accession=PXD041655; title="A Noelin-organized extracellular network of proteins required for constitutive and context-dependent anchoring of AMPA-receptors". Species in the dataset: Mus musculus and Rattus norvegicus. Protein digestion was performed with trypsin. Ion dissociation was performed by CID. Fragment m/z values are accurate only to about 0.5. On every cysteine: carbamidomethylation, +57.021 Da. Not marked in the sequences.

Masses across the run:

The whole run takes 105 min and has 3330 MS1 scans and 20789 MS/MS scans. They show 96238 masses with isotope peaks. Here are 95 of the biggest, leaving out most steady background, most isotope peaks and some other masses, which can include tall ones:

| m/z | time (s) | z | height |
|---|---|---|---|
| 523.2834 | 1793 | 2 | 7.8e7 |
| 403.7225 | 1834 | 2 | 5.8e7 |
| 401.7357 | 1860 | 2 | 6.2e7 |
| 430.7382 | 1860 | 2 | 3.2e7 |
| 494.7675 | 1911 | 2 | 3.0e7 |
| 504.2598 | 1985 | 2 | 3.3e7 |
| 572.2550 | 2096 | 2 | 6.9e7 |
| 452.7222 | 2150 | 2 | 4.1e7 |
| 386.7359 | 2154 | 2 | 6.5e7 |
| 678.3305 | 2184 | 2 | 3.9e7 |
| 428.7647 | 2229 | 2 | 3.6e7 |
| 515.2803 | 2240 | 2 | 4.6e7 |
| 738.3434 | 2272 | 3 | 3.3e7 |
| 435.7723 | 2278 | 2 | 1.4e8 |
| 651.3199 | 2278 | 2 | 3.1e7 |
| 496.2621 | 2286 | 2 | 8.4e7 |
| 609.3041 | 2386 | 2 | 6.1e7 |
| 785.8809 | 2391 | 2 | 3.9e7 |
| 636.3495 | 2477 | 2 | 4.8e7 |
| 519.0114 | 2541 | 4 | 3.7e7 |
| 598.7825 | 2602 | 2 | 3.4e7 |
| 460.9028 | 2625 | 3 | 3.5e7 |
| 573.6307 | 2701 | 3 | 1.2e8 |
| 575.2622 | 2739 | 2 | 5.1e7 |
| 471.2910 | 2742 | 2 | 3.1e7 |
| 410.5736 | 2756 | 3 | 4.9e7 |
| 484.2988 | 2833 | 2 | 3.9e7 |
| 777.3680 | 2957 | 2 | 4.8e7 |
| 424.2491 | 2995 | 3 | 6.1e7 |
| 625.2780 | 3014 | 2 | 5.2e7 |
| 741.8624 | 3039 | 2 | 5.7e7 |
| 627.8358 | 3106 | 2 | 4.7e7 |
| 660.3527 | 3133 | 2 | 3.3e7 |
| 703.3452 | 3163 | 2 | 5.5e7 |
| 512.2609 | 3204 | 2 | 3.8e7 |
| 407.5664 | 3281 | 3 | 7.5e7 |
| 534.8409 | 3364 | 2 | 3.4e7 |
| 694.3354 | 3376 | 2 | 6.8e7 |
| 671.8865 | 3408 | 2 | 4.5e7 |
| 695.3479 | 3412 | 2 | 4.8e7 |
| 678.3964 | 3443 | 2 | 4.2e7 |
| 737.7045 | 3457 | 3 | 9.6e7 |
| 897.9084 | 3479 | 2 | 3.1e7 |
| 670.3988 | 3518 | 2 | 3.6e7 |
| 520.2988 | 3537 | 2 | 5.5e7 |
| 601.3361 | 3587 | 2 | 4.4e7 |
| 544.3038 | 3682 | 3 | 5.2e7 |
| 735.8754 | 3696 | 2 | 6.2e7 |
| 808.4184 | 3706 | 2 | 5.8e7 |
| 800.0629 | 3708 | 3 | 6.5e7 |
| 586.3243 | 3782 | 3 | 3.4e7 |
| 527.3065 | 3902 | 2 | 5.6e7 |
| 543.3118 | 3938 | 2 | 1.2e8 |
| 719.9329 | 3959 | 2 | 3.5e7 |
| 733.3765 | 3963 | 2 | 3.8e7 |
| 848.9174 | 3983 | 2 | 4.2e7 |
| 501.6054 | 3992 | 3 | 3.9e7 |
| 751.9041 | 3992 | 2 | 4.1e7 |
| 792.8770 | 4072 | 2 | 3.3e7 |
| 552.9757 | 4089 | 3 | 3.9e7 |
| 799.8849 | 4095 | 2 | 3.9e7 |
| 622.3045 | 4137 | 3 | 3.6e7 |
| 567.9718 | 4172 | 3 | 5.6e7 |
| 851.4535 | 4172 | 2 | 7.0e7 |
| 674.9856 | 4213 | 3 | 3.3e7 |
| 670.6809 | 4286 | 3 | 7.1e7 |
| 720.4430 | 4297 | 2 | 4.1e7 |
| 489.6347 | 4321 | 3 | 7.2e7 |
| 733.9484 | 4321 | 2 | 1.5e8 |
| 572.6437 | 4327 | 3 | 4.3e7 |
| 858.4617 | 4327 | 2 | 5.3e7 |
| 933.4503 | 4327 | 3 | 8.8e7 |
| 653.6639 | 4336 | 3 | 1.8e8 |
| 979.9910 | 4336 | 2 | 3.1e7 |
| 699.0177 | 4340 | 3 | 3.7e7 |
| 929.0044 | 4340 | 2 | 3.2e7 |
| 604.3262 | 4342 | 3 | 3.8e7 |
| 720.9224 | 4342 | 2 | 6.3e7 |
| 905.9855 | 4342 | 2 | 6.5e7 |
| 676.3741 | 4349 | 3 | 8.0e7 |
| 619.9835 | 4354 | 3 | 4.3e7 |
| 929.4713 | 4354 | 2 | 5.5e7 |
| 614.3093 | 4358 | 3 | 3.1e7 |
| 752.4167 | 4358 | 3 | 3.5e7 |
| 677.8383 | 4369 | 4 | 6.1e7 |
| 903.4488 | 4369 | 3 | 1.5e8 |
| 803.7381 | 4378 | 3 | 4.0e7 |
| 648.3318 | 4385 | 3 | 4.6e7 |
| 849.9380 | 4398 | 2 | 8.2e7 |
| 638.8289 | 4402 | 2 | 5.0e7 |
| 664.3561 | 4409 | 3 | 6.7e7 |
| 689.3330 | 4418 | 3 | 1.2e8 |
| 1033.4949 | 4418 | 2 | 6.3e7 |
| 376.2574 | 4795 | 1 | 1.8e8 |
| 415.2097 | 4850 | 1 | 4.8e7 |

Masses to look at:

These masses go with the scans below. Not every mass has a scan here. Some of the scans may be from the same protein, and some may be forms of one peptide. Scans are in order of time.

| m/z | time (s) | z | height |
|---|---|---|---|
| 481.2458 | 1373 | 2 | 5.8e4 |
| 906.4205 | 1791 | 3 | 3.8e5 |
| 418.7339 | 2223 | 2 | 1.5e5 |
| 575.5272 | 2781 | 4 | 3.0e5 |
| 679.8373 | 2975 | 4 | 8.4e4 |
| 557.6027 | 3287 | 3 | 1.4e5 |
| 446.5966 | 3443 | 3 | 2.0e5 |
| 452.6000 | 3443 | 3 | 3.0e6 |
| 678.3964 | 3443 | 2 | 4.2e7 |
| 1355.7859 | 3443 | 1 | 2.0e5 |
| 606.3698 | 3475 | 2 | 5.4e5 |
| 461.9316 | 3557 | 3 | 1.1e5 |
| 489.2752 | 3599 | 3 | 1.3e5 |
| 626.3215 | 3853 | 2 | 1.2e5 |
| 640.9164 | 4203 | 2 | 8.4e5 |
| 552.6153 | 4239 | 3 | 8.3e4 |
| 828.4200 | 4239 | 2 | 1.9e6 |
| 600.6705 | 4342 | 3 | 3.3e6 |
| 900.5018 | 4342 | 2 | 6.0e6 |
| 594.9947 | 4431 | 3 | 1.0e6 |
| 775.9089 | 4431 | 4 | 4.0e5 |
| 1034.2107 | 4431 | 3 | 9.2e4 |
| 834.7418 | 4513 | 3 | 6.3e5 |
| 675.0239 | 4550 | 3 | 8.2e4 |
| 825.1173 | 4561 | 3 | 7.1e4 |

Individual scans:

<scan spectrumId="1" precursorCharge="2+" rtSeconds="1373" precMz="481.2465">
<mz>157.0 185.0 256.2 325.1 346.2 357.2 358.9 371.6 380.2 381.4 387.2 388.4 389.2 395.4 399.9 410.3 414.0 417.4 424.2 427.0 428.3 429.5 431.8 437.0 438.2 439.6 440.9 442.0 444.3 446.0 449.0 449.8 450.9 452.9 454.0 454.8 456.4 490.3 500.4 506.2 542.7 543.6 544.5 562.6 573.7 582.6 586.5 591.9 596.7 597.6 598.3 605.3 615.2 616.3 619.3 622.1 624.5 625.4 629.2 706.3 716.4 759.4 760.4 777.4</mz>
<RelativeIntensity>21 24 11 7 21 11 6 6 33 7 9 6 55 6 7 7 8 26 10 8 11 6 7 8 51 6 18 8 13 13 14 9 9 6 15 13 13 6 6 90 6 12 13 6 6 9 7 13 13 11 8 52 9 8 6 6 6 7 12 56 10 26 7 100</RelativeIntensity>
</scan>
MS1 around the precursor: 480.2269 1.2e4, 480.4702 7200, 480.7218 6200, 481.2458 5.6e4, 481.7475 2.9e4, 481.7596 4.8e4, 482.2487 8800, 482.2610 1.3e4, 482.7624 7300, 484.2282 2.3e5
Peptide matches:
  AIATVCGNR 99%
Source protein: Protein furry homolog (Fry, E9Q8I9)
Peak annotations:
157.0 → a2 or y1-H2O
185.0 → b2
256.2 → b3
346.2 → y3
357.2 → b4
380.2 → y7-H2O++
389.2 → y7++
428.3 → a5
438.2 → b5-H2O
446.0 → y8++
506.2 → y4
598.3 → b6-H2O
605.3 → y5
616.3 → b6
706.3 → y6
759.4 → y7-H2O or a8
777.4 → y7

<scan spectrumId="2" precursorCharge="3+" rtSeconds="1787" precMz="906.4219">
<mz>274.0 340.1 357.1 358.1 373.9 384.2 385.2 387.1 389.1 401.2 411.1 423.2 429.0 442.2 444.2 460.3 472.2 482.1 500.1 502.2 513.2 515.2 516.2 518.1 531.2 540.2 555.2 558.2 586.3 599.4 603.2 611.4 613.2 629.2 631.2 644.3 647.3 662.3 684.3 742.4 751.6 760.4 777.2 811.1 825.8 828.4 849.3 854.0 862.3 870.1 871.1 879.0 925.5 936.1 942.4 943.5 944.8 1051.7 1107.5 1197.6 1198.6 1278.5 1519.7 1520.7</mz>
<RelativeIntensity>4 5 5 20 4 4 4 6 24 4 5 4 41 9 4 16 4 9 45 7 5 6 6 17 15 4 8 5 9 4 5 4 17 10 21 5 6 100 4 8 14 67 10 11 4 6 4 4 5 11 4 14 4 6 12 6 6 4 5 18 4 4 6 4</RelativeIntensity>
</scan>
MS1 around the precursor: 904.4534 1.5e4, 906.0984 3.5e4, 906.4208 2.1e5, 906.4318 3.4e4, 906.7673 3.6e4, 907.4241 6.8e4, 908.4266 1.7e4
Peptide matches:
  KSTGQLNVNPGTPGSGGGGGGSGNTTTAER picked at isotope +1 55%
  KSTGQLNVN(deam)PGTPGSGGGGGGSGNTTTAER 20%
  KSTGQLN(deam)VNPGTPGSGGGGGGSGNTTTAER 10%
Source protein: Protein furry homolog (Fry, E9Q8I9)
Peak annotations for the first candidate:
358.1 → y3-NH3
502.2 → b5
599.4 → b12++
611.4 → y14++
631.2 → y15-H2O++ or y15-NH3++
751.6 → y18-H2O++ or y18-NH3++
760.4 → y18++
777.2 → b17++
811.1 → y19++
828.4 → b8
849.3 → y8
879.0 → y21-H2O++
942.4 → b9
943.5 → b9 isotope
1051.7 → y24++
1107.5 → y12
1197.6 → b12
1198.6 → b12 isotope
1278.5 → y15
1519.7 → y18
1520.7 → y18 isotope

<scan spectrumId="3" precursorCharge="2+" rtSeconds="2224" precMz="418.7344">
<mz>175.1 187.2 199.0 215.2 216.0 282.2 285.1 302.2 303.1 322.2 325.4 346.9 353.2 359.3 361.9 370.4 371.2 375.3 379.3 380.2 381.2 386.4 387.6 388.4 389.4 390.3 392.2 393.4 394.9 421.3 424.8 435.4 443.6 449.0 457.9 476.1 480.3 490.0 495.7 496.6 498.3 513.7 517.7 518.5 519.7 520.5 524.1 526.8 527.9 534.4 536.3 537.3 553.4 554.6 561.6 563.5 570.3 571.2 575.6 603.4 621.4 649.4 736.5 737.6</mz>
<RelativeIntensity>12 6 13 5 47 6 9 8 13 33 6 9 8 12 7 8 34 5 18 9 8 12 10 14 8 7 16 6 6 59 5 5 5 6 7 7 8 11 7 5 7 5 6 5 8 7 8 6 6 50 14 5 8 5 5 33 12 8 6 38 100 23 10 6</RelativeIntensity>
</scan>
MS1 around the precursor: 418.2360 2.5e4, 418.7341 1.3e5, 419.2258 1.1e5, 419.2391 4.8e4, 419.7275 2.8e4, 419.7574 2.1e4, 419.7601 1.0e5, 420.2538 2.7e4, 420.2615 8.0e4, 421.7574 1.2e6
Peptide matches:
  TNSLVFR 98%
Source protein: Protein furry homolog (Fry, E9Q8I9)
Peak annotations:
175.1 → y1
199.0 → b2-NH3
216.0 → b2
285.1 → b3-H2O
303.1 → b3
322.2 → y2
359.3 → y6-H2O++
421.3 → y3
498.3 → b5-NH3
534.4 → y4
621.4 → y5

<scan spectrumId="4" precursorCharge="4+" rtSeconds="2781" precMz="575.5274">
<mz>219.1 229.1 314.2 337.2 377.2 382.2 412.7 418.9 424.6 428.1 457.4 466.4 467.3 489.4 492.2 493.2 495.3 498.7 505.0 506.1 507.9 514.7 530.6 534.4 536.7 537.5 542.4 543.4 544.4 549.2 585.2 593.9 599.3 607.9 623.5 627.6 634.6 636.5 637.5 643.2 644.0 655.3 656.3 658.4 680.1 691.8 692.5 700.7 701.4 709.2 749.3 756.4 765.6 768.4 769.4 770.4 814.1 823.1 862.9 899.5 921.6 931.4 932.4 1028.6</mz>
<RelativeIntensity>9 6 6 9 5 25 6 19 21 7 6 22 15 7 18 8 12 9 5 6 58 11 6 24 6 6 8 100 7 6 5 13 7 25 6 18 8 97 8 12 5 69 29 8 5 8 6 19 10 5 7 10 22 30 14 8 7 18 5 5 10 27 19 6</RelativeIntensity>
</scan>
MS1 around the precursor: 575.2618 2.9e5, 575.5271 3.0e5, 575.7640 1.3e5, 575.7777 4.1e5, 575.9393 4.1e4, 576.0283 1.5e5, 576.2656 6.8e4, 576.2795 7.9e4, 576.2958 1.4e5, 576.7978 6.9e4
Peptide matches:
  AKLDNLDEEWATEHASQVSR 99%
Source protein: Protein odr-4 homolog (Odr4, Q4PJX1)
Peak annotations:
424.6 → y11+++
489.4 → y4
507.9 → y9++
514.7 → b9++
534.4 → y10-H2O++
542.4 → b5
543.4 → y10++
607.9 → b10++
636.5 → y11++
643.2 → b11++
655.3 → b6
656.3 → b6 isotope
700.7 → y12++ or y18+++
756.4 → y13-H2O++
765.6 → y13++
823.1 → y14++
899.5 → b8
1028.6 → b9

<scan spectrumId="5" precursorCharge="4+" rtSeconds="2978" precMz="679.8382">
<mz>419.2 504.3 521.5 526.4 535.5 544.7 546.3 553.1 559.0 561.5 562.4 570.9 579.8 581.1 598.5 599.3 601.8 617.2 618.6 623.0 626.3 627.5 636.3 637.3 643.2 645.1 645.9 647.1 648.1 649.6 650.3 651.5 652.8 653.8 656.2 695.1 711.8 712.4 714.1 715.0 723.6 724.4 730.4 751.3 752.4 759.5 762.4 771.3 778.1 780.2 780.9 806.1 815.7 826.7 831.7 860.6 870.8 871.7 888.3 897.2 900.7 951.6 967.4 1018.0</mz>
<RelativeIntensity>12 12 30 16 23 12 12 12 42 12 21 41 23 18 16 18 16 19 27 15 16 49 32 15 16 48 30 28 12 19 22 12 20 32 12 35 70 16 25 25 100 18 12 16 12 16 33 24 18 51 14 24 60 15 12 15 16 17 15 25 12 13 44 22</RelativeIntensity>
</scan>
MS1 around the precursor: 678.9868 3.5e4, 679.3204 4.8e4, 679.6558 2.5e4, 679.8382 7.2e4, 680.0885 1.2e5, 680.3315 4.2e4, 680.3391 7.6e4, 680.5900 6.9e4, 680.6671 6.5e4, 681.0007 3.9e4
Peptide matches:
  HQTLGQTGTYALVGSNHSLTEICTK 99%
Source protein: Protein furry homolog (Fry, E9Q8I9)
Peak annotations:
521.5 → y4
579.8 → b11++
636.3 → b12++
650.3 → y5
651.5 → y5 isotope
723.6 → y13++
751.3 → y6
780.2 → y14++
815.7 → y15++
897.2 → y16++
951.6 → y8

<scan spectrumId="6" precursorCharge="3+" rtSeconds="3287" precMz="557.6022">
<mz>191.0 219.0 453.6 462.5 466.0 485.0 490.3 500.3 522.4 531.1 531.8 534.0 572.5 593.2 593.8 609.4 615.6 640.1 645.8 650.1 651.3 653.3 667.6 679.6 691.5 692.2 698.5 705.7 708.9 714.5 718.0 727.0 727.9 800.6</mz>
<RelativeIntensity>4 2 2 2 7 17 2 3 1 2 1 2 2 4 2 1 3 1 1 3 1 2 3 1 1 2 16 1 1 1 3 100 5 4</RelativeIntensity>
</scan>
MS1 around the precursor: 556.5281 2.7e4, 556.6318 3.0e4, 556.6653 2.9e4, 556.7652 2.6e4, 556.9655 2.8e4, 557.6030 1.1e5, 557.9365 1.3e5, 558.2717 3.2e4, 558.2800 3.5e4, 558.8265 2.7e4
Peptide matches:
  AFGPLWCHEDITPK 99%
Source protein: Protein furry homolog (Fry, E9Q8I9)
Peak annotations:
191.0 → a2
219.0 → b2
466.0 → y11+++
485.0 → y12+++ or b8++
500.3 → y8++
534.0 → y13+++
593.2 → y9++
650.1 → y10++
698.5 → y11++
718.0 → y12-H2O++
727.0 → y12++
800.6 → y13++

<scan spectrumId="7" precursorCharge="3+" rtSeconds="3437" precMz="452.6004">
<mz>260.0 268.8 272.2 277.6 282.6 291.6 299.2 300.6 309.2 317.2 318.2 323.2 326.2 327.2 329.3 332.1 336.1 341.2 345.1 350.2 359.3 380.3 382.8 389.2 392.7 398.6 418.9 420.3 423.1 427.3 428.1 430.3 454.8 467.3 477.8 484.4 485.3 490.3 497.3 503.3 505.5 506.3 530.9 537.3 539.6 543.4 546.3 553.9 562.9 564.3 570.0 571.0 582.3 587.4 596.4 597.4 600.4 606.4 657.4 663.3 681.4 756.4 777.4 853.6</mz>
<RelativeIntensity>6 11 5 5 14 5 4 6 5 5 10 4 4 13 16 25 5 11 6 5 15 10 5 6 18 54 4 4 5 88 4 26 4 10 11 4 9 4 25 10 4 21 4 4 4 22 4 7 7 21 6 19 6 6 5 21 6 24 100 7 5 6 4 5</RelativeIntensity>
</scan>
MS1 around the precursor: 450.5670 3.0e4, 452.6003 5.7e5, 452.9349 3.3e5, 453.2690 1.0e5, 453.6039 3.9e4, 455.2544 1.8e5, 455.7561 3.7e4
Peptide matches:
  GSSLGTPVNLAVLK 99%
Source protein: Isoform Flip of Glutamate receptor 2 (Gria2, P19491-2, Rattus norvegicus)
Peak annotations:
327.2 → b4-H2O
329.3 → y6++
341.2 → b8-H2O++ or y3-H2O
345.1 → b4
350.2 → b8++
359.3 → y3
398.6 → b9-H2O++
427.3 → y8++
430.3 → y4
477.8 → y9++
485.3 → b6-H2O
497.3 → y10-H2O++
503.3 → b6
506.3 → y10++
543.4 → y5
562.9 → y11++
582.3 → b7-H2O
600.4 → b7
606.4 → y12++
657.4 → y6
681.4 → b8-H2O
756.4 → y7
853.6 → y8

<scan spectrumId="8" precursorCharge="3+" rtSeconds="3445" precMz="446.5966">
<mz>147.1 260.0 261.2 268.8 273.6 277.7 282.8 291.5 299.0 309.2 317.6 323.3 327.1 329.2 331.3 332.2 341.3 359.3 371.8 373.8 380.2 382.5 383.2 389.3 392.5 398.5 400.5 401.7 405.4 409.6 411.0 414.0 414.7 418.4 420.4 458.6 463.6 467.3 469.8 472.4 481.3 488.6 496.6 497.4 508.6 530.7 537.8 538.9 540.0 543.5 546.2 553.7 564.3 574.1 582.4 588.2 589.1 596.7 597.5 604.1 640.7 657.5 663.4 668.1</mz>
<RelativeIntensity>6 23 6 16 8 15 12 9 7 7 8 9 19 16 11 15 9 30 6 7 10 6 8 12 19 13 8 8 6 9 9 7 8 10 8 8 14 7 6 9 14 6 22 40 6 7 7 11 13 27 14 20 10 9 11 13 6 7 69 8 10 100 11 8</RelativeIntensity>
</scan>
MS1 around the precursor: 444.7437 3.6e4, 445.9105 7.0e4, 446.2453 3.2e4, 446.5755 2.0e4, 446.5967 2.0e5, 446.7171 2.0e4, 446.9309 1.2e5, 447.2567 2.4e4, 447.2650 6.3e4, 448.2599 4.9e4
Against scan 7, this peptide measures about 18.01 Da lighter. Shared peaks include that scan's y3, y5 and y6. Moved by the same mass, divided by the ion's charge: scan 7's b7 to 582.4, y10++ to 497.4, y12++ to 597.5.
Peptide matches:
  GSSLGT(-h2o)PVNLAVLK 75%
  GSS(-h2o)LGTPVNLAVLK 10%
Source protein: Isoform Flip of Glutamate receptor 2 (Gria2, P19491-2, Rattus norvegicus)
Peak annotations for the first candidate:
147.1 → y1
341.3 → b8++ or y3-H2O
359.3 → y3
398.5 → b9++
467.3 → b6-H2O
497.4 → y10++
540.0 → b12++
543.5 → y5
564.3 → b7-H2O
582.4 → b7
597.5 → y12++
657.5 → y6
663.4 → b8-H2O

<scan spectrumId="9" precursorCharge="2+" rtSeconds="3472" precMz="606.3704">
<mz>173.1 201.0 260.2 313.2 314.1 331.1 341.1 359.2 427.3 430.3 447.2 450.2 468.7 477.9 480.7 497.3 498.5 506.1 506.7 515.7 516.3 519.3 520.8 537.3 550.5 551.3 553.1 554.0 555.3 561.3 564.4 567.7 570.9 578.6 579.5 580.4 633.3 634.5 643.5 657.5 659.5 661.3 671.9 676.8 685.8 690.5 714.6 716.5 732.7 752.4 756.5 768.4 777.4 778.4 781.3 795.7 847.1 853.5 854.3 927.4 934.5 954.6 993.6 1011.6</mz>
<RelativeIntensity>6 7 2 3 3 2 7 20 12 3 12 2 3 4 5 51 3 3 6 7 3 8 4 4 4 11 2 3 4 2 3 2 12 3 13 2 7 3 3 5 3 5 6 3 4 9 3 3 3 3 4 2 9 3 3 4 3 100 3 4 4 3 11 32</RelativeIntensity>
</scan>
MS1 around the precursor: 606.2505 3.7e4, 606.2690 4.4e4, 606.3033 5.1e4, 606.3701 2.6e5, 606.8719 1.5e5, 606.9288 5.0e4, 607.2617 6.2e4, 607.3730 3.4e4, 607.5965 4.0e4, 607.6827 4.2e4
Relative to scan 7, this peptide measures about 144.05 Da lighter. The peaks in common include scan 7's y4, y6, y7, y8 and y8++. Shifted by that mass: scan 7's b4 to 201.0 (b2 here).
Peptide matches:
  SLGTPVNLAVLK 99%
Source protein: Isoform Flip of Glutamate receptor 2 (Gria2, P19491-2, Rattus norvegicus)
Peak annotations:
173.1 → a2
201.0 → b2
260.2 → y2
331.1 → a4
359.2 → b4 or y3
427.3 → y8++
430.3 → y4
497.3 → y10-H2O++
537.3 → b6-H2O
555.3 → b6
657.5 → y6
756.5 → y7
853.5 → y8
854.3 → y8 isotope
934.5 → b10-H2O
954.6 → y9
993.6 → y10-H2O
1011.6 → y10

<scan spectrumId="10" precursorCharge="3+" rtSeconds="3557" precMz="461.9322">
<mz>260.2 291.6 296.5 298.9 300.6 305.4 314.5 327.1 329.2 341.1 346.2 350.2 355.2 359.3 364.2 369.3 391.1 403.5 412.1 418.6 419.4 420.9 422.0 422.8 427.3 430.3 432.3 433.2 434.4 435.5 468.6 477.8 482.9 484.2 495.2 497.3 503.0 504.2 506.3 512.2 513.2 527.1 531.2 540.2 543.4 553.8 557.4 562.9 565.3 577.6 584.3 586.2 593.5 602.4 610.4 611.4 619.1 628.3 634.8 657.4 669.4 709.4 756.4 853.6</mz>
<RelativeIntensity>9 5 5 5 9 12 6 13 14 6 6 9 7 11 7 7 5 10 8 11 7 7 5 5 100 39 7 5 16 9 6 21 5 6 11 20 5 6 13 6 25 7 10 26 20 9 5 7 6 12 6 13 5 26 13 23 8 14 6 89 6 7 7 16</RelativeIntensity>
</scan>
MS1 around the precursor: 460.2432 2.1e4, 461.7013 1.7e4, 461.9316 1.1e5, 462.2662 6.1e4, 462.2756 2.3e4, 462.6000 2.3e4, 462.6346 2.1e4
Peptide matches:
  GSS(fo)LGTPVNLAVLK 35%
  GS(fo)SLGTPVNLAVLK 30%
  (fo)-GSSLGTPVNLAVLK 15%
  GSSLGT(fo)PVNLAVLK 5%
Source protein: Isoform Flip of Glutamate receptor 2 (Gria2, P19491-2, Rattus norvegicus)
Peak annotations for the first candidate:
260.2 → y2
359.3 → y3
364.2 → b8++
427.3 → y8++
430.3 → y4
477.8 → y9++ or b10++
497.3 → y10-H2O++
506.3 → y10++
513.2 → b6-H2O or b11++
531.2 → b6
543.4 → y5
553.8 → b12-H2O++ or y11-H2O++
610.4 → b13-H2O++ or b7-H2O
628.3 → b7
657.4 → y6
709.4 → b8-H2O
756.4 → y7
853.6 → y8

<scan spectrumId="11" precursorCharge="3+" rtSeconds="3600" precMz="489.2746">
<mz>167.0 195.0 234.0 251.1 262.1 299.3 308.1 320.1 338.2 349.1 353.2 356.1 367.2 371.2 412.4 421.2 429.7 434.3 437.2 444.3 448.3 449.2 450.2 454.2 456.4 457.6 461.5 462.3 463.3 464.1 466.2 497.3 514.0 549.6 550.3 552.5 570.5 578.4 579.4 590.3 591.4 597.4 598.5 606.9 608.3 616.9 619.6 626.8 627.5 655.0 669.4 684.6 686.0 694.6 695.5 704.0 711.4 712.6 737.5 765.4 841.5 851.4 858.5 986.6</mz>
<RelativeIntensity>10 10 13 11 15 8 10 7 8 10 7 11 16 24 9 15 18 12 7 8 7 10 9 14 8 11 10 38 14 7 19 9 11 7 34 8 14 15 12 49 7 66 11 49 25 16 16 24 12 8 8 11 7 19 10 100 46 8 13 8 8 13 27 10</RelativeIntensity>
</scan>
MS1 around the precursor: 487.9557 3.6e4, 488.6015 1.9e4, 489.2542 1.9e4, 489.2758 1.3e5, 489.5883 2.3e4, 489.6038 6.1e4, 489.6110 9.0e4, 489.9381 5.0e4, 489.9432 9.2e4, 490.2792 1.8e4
Peptide matches:
  S(-h2o)SPLIQFNLLHSK 45%
  SS(-h2o)PLIQFNLLHSK 45%
Source protein: AP-2 complex subunit alpha-2 (Ap2a2, P17427)
Peak annotations for the first candidate:
234.0 → y2
299.3 → y5++
353.2 → y3-H2O
356.1 → y6++
367.2 → b4
371.2 → y3
429.7 → y7++
437.2 → y11+++
462.3 → b5-H2O
463.3 → b5-H2O isotope
466.2 → y4-H2O or y12+++
550.3 → y9++
590.3 → b6-H2O
591.4 → b6-H2O isotope
597.4 → y5
598.5 → y5 isotope
606.9 → y10++
608.3 → b6
616.9 → b11++
711.4 → y6
841.5 → y7-NH3 or a8
858.5 → y7
986.6 → y8

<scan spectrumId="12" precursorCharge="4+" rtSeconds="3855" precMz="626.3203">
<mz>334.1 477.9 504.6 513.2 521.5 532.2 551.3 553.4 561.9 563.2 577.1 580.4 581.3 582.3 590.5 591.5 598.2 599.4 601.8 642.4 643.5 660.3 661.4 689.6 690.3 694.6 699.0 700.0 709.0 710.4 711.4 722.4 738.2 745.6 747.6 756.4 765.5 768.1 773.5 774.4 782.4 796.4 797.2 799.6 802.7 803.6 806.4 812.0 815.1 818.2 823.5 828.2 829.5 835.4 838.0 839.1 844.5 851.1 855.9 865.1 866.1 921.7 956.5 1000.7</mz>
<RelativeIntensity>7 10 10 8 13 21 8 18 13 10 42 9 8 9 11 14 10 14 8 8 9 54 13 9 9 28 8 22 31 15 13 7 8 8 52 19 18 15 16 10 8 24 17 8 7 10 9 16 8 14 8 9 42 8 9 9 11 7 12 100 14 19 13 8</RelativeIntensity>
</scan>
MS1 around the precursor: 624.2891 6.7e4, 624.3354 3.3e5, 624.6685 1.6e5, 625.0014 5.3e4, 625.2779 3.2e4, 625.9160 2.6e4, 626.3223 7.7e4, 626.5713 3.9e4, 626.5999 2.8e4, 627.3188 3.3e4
Peptide matches:
  VSHEENQHLQLTIQALQDELR picked at isotope +1 80%
Source protein: ERC protein 2 (Erc2, Q6PH08), if the peptide is right
Peak annotations:
532.2 → y4
577.1 → b15+++
582.3 → b5
601.8 → b10++
660.3 → y5
661.4 → y5 isotope
709.0 → b12++
756.4 → b13-H2O++ or y6-NH3
765.5 → b13++
773.5 → y6
774.4 → y6 isotope
829.5 → b14++
844.5 → y7
865.1 → b15++
921.7 → b16++

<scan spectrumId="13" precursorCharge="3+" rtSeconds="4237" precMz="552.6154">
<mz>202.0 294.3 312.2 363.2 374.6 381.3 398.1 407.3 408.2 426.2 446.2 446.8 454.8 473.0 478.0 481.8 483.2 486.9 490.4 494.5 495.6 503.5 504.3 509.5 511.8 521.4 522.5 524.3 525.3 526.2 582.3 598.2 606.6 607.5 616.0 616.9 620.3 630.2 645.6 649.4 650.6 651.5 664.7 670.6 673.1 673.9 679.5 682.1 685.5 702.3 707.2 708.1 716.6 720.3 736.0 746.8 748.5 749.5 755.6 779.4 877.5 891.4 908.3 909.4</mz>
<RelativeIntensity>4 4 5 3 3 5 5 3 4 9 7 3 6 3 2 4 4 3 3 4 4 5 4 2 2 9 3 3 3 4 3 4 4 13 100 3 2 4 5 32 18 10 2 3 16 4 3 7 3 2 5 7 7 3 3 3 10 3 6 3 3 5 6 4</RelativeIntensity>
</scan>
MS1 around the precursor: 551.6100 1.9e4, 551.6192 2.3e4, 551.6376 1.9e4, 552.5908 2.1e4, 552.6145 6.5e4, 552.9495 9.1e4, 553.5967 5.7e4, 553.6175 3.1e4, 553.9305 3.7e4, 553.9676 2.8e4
Peptide matches:
  (pyro)-QLSNPQQEVQNIFK 99%
Source protein: AP-2 complex subunit alpha-2 (Ap2a2, P17427)
Peak annotations:
294.3 → y2
312.2 → b3
407.3 → y3
408.2 → b4-H2O
426.2 → b4
521.4 → y4
522.5 → y4 isotope
616.0 → y10++
649.4 → y5
650.6 → y5 isotope
673.1 → y11++
748.5 → y6
749.5 → y6 isotope
779.4 → b7
877.5 → y7

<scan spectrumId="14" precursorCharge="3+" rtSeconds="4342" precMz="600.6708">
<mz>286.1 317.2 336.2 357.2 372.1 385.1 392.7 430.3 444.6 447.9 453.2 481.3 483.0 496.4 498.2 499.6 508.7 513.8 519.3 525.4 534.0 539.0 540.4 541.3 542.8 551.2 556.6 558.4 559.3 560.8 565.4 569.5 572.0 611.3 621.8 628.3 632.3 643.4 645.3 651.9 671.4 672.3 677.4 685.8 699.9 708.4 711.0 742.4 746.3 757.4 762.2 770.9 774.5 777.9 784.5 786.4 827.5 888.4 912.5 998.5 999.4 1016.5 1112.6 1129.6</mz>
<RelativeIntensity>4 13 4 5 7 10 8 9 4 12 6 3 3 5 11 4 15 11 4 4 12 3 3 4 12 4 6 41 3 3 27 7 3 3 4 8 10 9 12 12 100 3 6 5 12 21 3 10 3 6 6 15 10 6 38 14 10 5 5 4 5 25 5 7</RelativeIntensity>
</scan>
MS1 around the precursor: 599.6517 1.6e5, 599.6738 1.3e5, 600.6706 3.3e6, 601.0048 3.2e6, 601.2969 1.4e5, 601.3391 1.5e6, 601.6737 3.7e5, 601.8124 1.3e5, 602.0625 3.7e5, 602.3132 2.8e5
Peptide matches:
  NNGVLFENQLLQIGLK 99%
Source protein: AP-2 complex subunit alpha-2 (Ap2a2, P17427)
Peak annotations:
286.1 → b3
317.2 → y3
336.2 → y6++
357.2 → a4
385.1 → b4
392.7 → y7++
430.3 → y4
481.3 → b5-NH3
498.2 → b5
508.7 → b9++
513.8 → y9++
540.4 → y5-H2O
541.3 → y5-NH3
558.4 → y5
559.3 → y5 isotope
565.4 → b10++
621.8 → b11++
628.3 → b6-NH3
643.4 → y11-NH3++ or y11-H2O++
645.3 → b6
651.9 → y11++
671.4 → y6
672.3 → y6 isotope
685.8 → b12++
708.4 → y12++
742.4 → b13++
746.3 → a7
770.9 → b14++
774.5 → b7
784.5 → y7
786.4 → y14++
827.5 → b15++
888.4 → b8
912.5 → y8
998.5 → b9-H2O
999.4 → b9-NH3
1016.5 → b9
1129.6 → b10

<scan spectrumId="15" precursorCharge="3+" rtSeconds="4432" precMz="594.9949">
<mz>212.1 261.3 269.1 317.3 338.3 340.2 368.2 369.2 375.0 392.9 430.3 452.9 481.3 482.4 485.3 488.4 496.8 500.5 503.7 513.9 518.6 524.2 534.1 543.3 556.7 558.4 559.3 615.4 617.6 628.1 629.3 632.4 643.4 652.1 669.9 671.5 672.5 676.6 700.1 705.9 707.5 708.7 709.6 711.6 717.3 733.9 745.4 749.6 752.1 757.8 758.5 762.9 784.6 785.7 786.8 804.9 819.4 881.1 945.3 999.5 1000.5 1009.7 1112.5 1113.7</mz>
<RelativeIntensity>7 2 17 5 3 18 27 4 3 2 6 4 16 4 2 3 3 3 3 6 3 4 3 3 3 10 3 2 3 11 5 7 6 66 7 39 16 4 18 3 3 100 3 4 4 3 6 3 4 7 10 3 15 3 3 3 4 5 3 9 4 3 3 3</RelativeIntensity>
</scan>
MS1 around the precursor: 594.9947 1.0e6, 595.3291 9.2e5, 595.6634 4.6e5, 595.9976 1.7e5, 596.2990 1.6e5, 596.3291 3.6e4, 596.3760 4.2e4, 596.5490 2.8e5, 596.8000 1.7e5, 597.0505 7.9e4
Peptide matches:
  N(-nh3)NGVLFENQLLQIGLK 35%
  NN(-nh3)GVLFENQLLQIGLK 35%
Source protein: AP-2 complex subunit alpha-2 (Ap2a2, P17427), if the peptide is right
Peak annotations for the first candidate:
212.1 → b2
269.1 → b3
317.3 → y3
340.2 → a4
368.2 → b4
369.2 → b4 isotope
430.3 → y4
481.3 → b5
482.4 → b5 isotope
513.9 → y9++
558.4 → y5
559.3 → y5 isotope
652.1 → y11++
671.5 → y6
672.5 → y6 isotope
708.7 → y12++
733.9 → b13++
784.6 → y7
785.7 → y7 isotope
999.5 → b9
1000.5 → b9 isotope
1112.5 → b10

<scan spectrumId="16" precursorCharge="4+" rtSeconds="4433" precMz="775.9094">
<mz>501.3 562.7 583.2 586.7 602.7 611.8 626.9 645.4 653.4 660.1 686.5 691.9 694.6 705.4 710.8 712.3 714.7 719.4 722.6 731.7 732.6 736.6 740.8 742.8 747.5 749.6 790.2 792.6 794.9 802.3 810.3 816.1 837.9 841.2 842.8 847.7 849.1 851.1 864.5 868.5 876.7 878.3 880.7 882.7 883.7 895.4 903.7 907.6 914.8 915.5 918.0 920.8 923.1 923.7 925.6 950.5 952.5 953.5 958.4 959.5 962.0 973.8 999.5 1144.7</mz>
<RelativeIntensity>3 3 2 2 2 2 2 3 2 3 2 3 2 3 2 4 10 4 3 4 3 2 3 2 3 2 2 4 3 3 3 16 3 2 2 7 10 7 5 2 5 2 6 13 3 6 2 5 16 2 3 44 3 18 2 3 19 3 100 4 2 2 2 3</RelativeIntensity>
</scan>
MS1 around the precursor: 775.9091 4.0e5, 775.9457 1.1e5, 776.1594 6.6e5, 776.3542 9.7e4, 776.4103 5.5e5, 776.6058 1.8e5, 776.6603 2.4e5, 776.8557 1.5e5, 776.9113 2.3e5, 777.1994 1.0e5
Peptide matches:
  DILNTVADRCEILFEDLLLNEIPEKK 90%
Source protein: Protein odr-4 homolog (Odr4, Q4PJX1)
Peak annotations:
501.3 → y4
816.1 → y20+++
849.1 → y21+++
882.7 → y22+++
914.8 → y23-H2O+++ or y23-NH3+++
920.8 → y23+++
958.4 → y24+++

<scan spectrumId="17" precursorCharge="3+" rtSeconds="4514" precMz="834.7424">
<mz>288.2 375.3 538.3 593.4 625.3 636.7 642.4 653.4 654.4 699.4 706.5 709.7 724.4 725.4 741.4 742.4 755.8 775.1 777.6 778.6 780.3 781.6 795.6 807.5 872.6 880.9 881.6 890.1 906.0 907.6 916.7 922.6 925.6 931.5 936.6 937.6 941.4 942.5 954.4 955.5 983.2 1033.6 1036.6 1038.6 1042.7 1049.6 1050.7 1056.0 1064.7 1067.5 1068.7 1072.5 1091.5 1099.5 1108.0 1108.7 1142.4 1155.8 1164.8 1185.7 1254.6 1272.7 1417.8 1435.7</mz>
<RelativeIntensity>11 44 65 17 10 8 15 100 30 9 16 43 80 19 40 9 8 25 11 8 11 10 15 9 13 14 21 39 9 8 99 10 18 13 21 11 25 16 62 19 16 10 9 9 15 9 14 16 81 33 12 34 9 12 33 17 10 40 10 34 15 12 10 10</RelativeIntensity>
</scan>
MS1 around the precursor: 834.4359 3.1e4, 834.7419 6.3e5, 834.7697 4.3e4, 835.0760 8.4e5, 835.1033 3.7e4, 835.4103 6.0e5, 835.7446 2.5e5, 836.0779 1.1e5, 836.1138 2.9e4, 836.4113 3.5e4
Peptide matches:
  SNAQQIVAEMLSYLETADYSIR 99%
Source protein: AP-2 complex subunit alpha-2 (Ap2a2, P17427)
Peak annotations:
288.2 → y2
375.3 → y3
538.3 → y4
593.4 → b11++
625.3 → b6-NH3
636.7 → b12++
642.4 → b6
653.4 → y5
654.4 → y5 isotope
724.4 → y6
725.4 → y6 isotope
741.4 → b7
742.4 → b7 isotope
775.1 → b14++
781.6 → y13++
881.6 → y15++
890.1 → b16++
916.7 → b17-H2O++
925.6 → b17++
941.4 → b9
942.5 → b9 isotope
954.4 → y8
955.5 → y8 isotope
983.2 → b18++
1064.7 → b19++
1067.5 → y9
1068.7 → y9 isotope
1072.5 → b10
1108.0 → b20++
1155.8 → b21-H2O++
1164.8 → b21++
1185.7 → b11
1254.6 → b12-H2O
1272.7 → b12
1435.7 → b13

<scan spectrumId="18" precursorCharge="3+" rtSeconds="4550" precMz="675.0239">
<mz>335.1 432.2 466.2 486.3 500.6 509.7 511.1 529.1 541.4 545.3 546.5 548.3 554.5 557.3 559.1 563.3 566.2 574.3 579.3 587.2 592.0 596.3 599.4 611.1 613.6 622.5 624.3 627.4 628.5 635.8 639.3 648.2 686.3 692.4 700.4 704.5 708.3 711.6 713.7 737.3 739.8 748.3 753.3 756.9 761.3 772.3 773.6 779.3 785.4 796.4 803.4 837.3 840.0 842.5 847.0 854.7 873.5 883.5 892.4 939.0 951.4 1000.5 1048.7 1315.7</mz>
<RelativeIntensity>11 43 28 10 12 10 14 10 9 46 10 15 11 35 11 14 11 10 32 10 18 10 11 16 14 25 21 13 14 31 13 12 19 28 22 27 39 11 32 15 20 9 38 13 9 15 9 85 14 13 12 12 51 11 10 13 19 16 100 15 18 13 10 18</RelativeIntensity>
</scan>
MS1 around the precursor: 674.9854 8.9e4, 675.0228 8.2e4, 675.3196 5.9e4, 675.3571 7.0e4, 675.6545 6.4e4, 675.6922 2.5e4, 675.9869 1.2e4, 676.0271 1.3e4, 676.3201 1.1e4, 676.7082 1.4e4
Peptide matches:
  EQSPYVVQSIISLIMGMK 99%
Source protein: Protein furry homolog (Fry, E9Q8I9)
Peak annotations:
335.1 → y3
466.2 → y4
509.7 → b9++
557.3 → b10-H2O++
566.2 → b10++
579.3 → y5
587.2 → b5-H2O
611.1 → y11++
686.3 → b6-H2O
692.4 → y6
704.5 → b6
779.3 → y7
785.4 → b7-H2O
803.4 → b7
840.0 → y15++
873.5 → b16++
883.5 → y16++
892.4 → y8

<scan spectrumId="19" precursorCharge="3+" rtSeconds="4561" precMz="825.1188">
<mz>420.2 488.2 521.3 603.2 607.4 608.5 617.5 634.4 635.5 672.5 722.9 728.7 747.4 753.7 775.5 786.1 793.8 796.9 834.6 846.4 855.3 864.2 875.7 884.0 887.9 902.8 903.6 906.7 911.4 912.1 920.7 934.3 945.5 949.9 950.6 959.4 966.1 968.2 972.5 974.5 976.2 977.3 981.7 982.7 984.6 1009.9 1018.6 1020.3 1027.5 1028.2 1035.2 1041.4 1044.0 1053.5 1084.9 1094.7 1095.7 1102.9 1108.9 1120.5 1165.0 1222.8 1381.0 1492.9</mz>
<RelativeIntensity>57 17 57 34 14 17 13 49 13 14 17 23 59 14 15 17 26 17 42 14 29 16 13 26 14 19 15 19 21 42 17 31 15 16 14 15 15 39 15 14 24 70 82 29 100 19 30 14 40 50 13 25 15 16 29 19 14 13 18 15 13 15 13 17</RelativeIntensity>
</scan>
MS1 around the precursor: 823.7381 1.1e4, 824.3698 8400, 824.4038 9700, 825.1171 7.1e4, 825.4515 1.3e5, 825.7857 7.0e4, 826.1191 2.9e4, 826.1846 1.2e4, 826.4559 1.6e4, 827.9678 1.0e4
Peptide matches:
  GFTSLTTTDLTLQLFSLLTSVSK 99%
Source protein: Protein furry homolog (Fry, E9Q8I9)
Peak annotations:
420.2 → y4
488.2 → b5-H2O
521.3 → y5
607.4 → b6
634.4 → y6
635.5 → y6 isotope
747.4 → y7 or b14++
775.5 → y14++
834.6 → y8
864.2 → b16++
920.7 → b17++
934.3 → y17++
968.2 → b18-H2O++
977.3 → b18++
981.7 → y9
982.7 → y9 isotope
984.6 → y18++
1018.6 → b19-H2O++
1027.5 → b19++
1041.4 → y19++
1084.9 → y20++
1094.7 → y10
1095.7 → y10 isotope
1120.5 → b21++ or b11-H2O
1222.8 → y11
1492.9 → b14

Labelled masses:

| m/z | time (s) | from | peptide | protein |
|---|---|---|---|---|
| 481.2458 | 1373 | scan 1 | AIATVCGNR | Fry |
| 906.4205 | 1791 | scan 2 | KSTGQLNVNPGTPGSGGGGGGSGNTTTAER picked at isotope +1 (modification uncertain) | Fry |
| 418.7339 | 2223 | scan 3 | TNSLVFR | Fry |
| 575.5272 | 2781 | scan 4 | AKLDNLDEEWATEHASQVSR | Odr4 |
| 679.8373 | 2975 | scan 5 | HQTLGQTGTYALVGSNHSLTEICTK | Fry |
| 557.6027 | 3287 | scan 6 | AFGPLWCHEDITPK | Fry |
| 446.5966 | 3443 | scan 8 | GSSLGT(-h2o)PVNLAVLK (site uncertain) | Gria2 |
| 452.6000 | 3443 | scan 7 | GSSLGTPVNLAVLK | Gria2 |
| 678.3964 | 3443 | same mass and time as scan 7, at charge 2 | GSSLGTPVNLAVLK | Gria2 |
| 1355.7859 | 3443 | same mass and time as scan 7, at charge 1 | GSSLGTPVNLAVLK | Gria2 |
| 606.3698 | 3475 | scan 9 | SLGTPVNLAVLK | Gria2 |
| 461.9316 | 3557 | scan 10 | GSS(fo)LGTPVNLAVLK (site uncertain) | Gria2 |
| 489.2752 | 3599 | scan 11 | S(-h2o)SPLIQFNLLHSK (site uncertain) | Ap2a2 |
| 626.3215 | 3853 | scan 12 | VSHEENQHLQLTIQALQDELR picked at isotope +1 (uncertain) | Erc2, if the peptide is right |
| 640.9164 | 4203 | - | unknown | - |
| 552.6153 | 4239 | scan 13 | (pyro)-QLSNPQQEVQNIFK | Ap2a2 |
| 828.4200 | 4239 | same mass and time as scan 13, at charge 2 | (pyro)-QLSNPQQEVQNIFK | Ap2a2 |
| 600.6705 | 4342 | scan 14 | NNGVLFENQLLQIGLK | Ap2a2 |
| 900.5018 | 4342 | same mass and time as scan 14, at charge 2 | NNGVLFENQLLQIGLK | Ap2a2 |
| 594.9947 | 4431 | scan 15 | N(-nh3)NGVLFENQLLQIGLK (only a guess) | Ap2a2, if the peptide is right |
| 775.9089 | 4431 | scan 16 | DILNTVADRCEILFEDLLLNEIPEKK | Odr4 |
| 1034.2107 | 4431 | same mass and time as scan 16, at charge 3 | DILNTVADRCEILFEDLLLNEIPEKK | Odr4 |
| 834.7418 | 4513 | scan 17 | SNAQQIVAEMLSYLETADYSIR | Ap2a2 |
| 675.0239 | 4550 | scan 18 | EQSPYVVQSIISLIMGMK | Fry |
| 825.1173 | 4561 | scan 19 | GFTSLTTTDLTLQLFSLLTSVSK | Fry |

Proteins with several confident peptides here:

- Scans 1, 2, 3, 5, 6, 18 and 19: 7 peptides of Protein furry homolog (Fry, E9Q8I9). These scans cover residues 258-275, 993-999, 1241-1249, 1803-1816, 1954-1983, 2115-2137 and 2961-2985 of its 3020 residues.
- Scans 4 and 16: 2 peptides of Protein odr-4 homolog (Odr4, Q4PJX1). These scans cover residues 62-81 and 307-332 of its 447 residues.
- Scans 7, 8, 9 and 10: 2 peptides of Isoform Flip of Glutamate receptor 2 (Gria2, P19491-2, Rattus norvegicus). These scans cover residues 760-773 of its 883 residues.
- Scans 11, 13, 14 and 17: 4 peptides of AP-2 complex subunit alpha-2 (Ap2a2, P17427). These scans cover residues 399-420, 516-528, 712-727 and 842-855 of its 938 residues. Scan 15 may belong here too.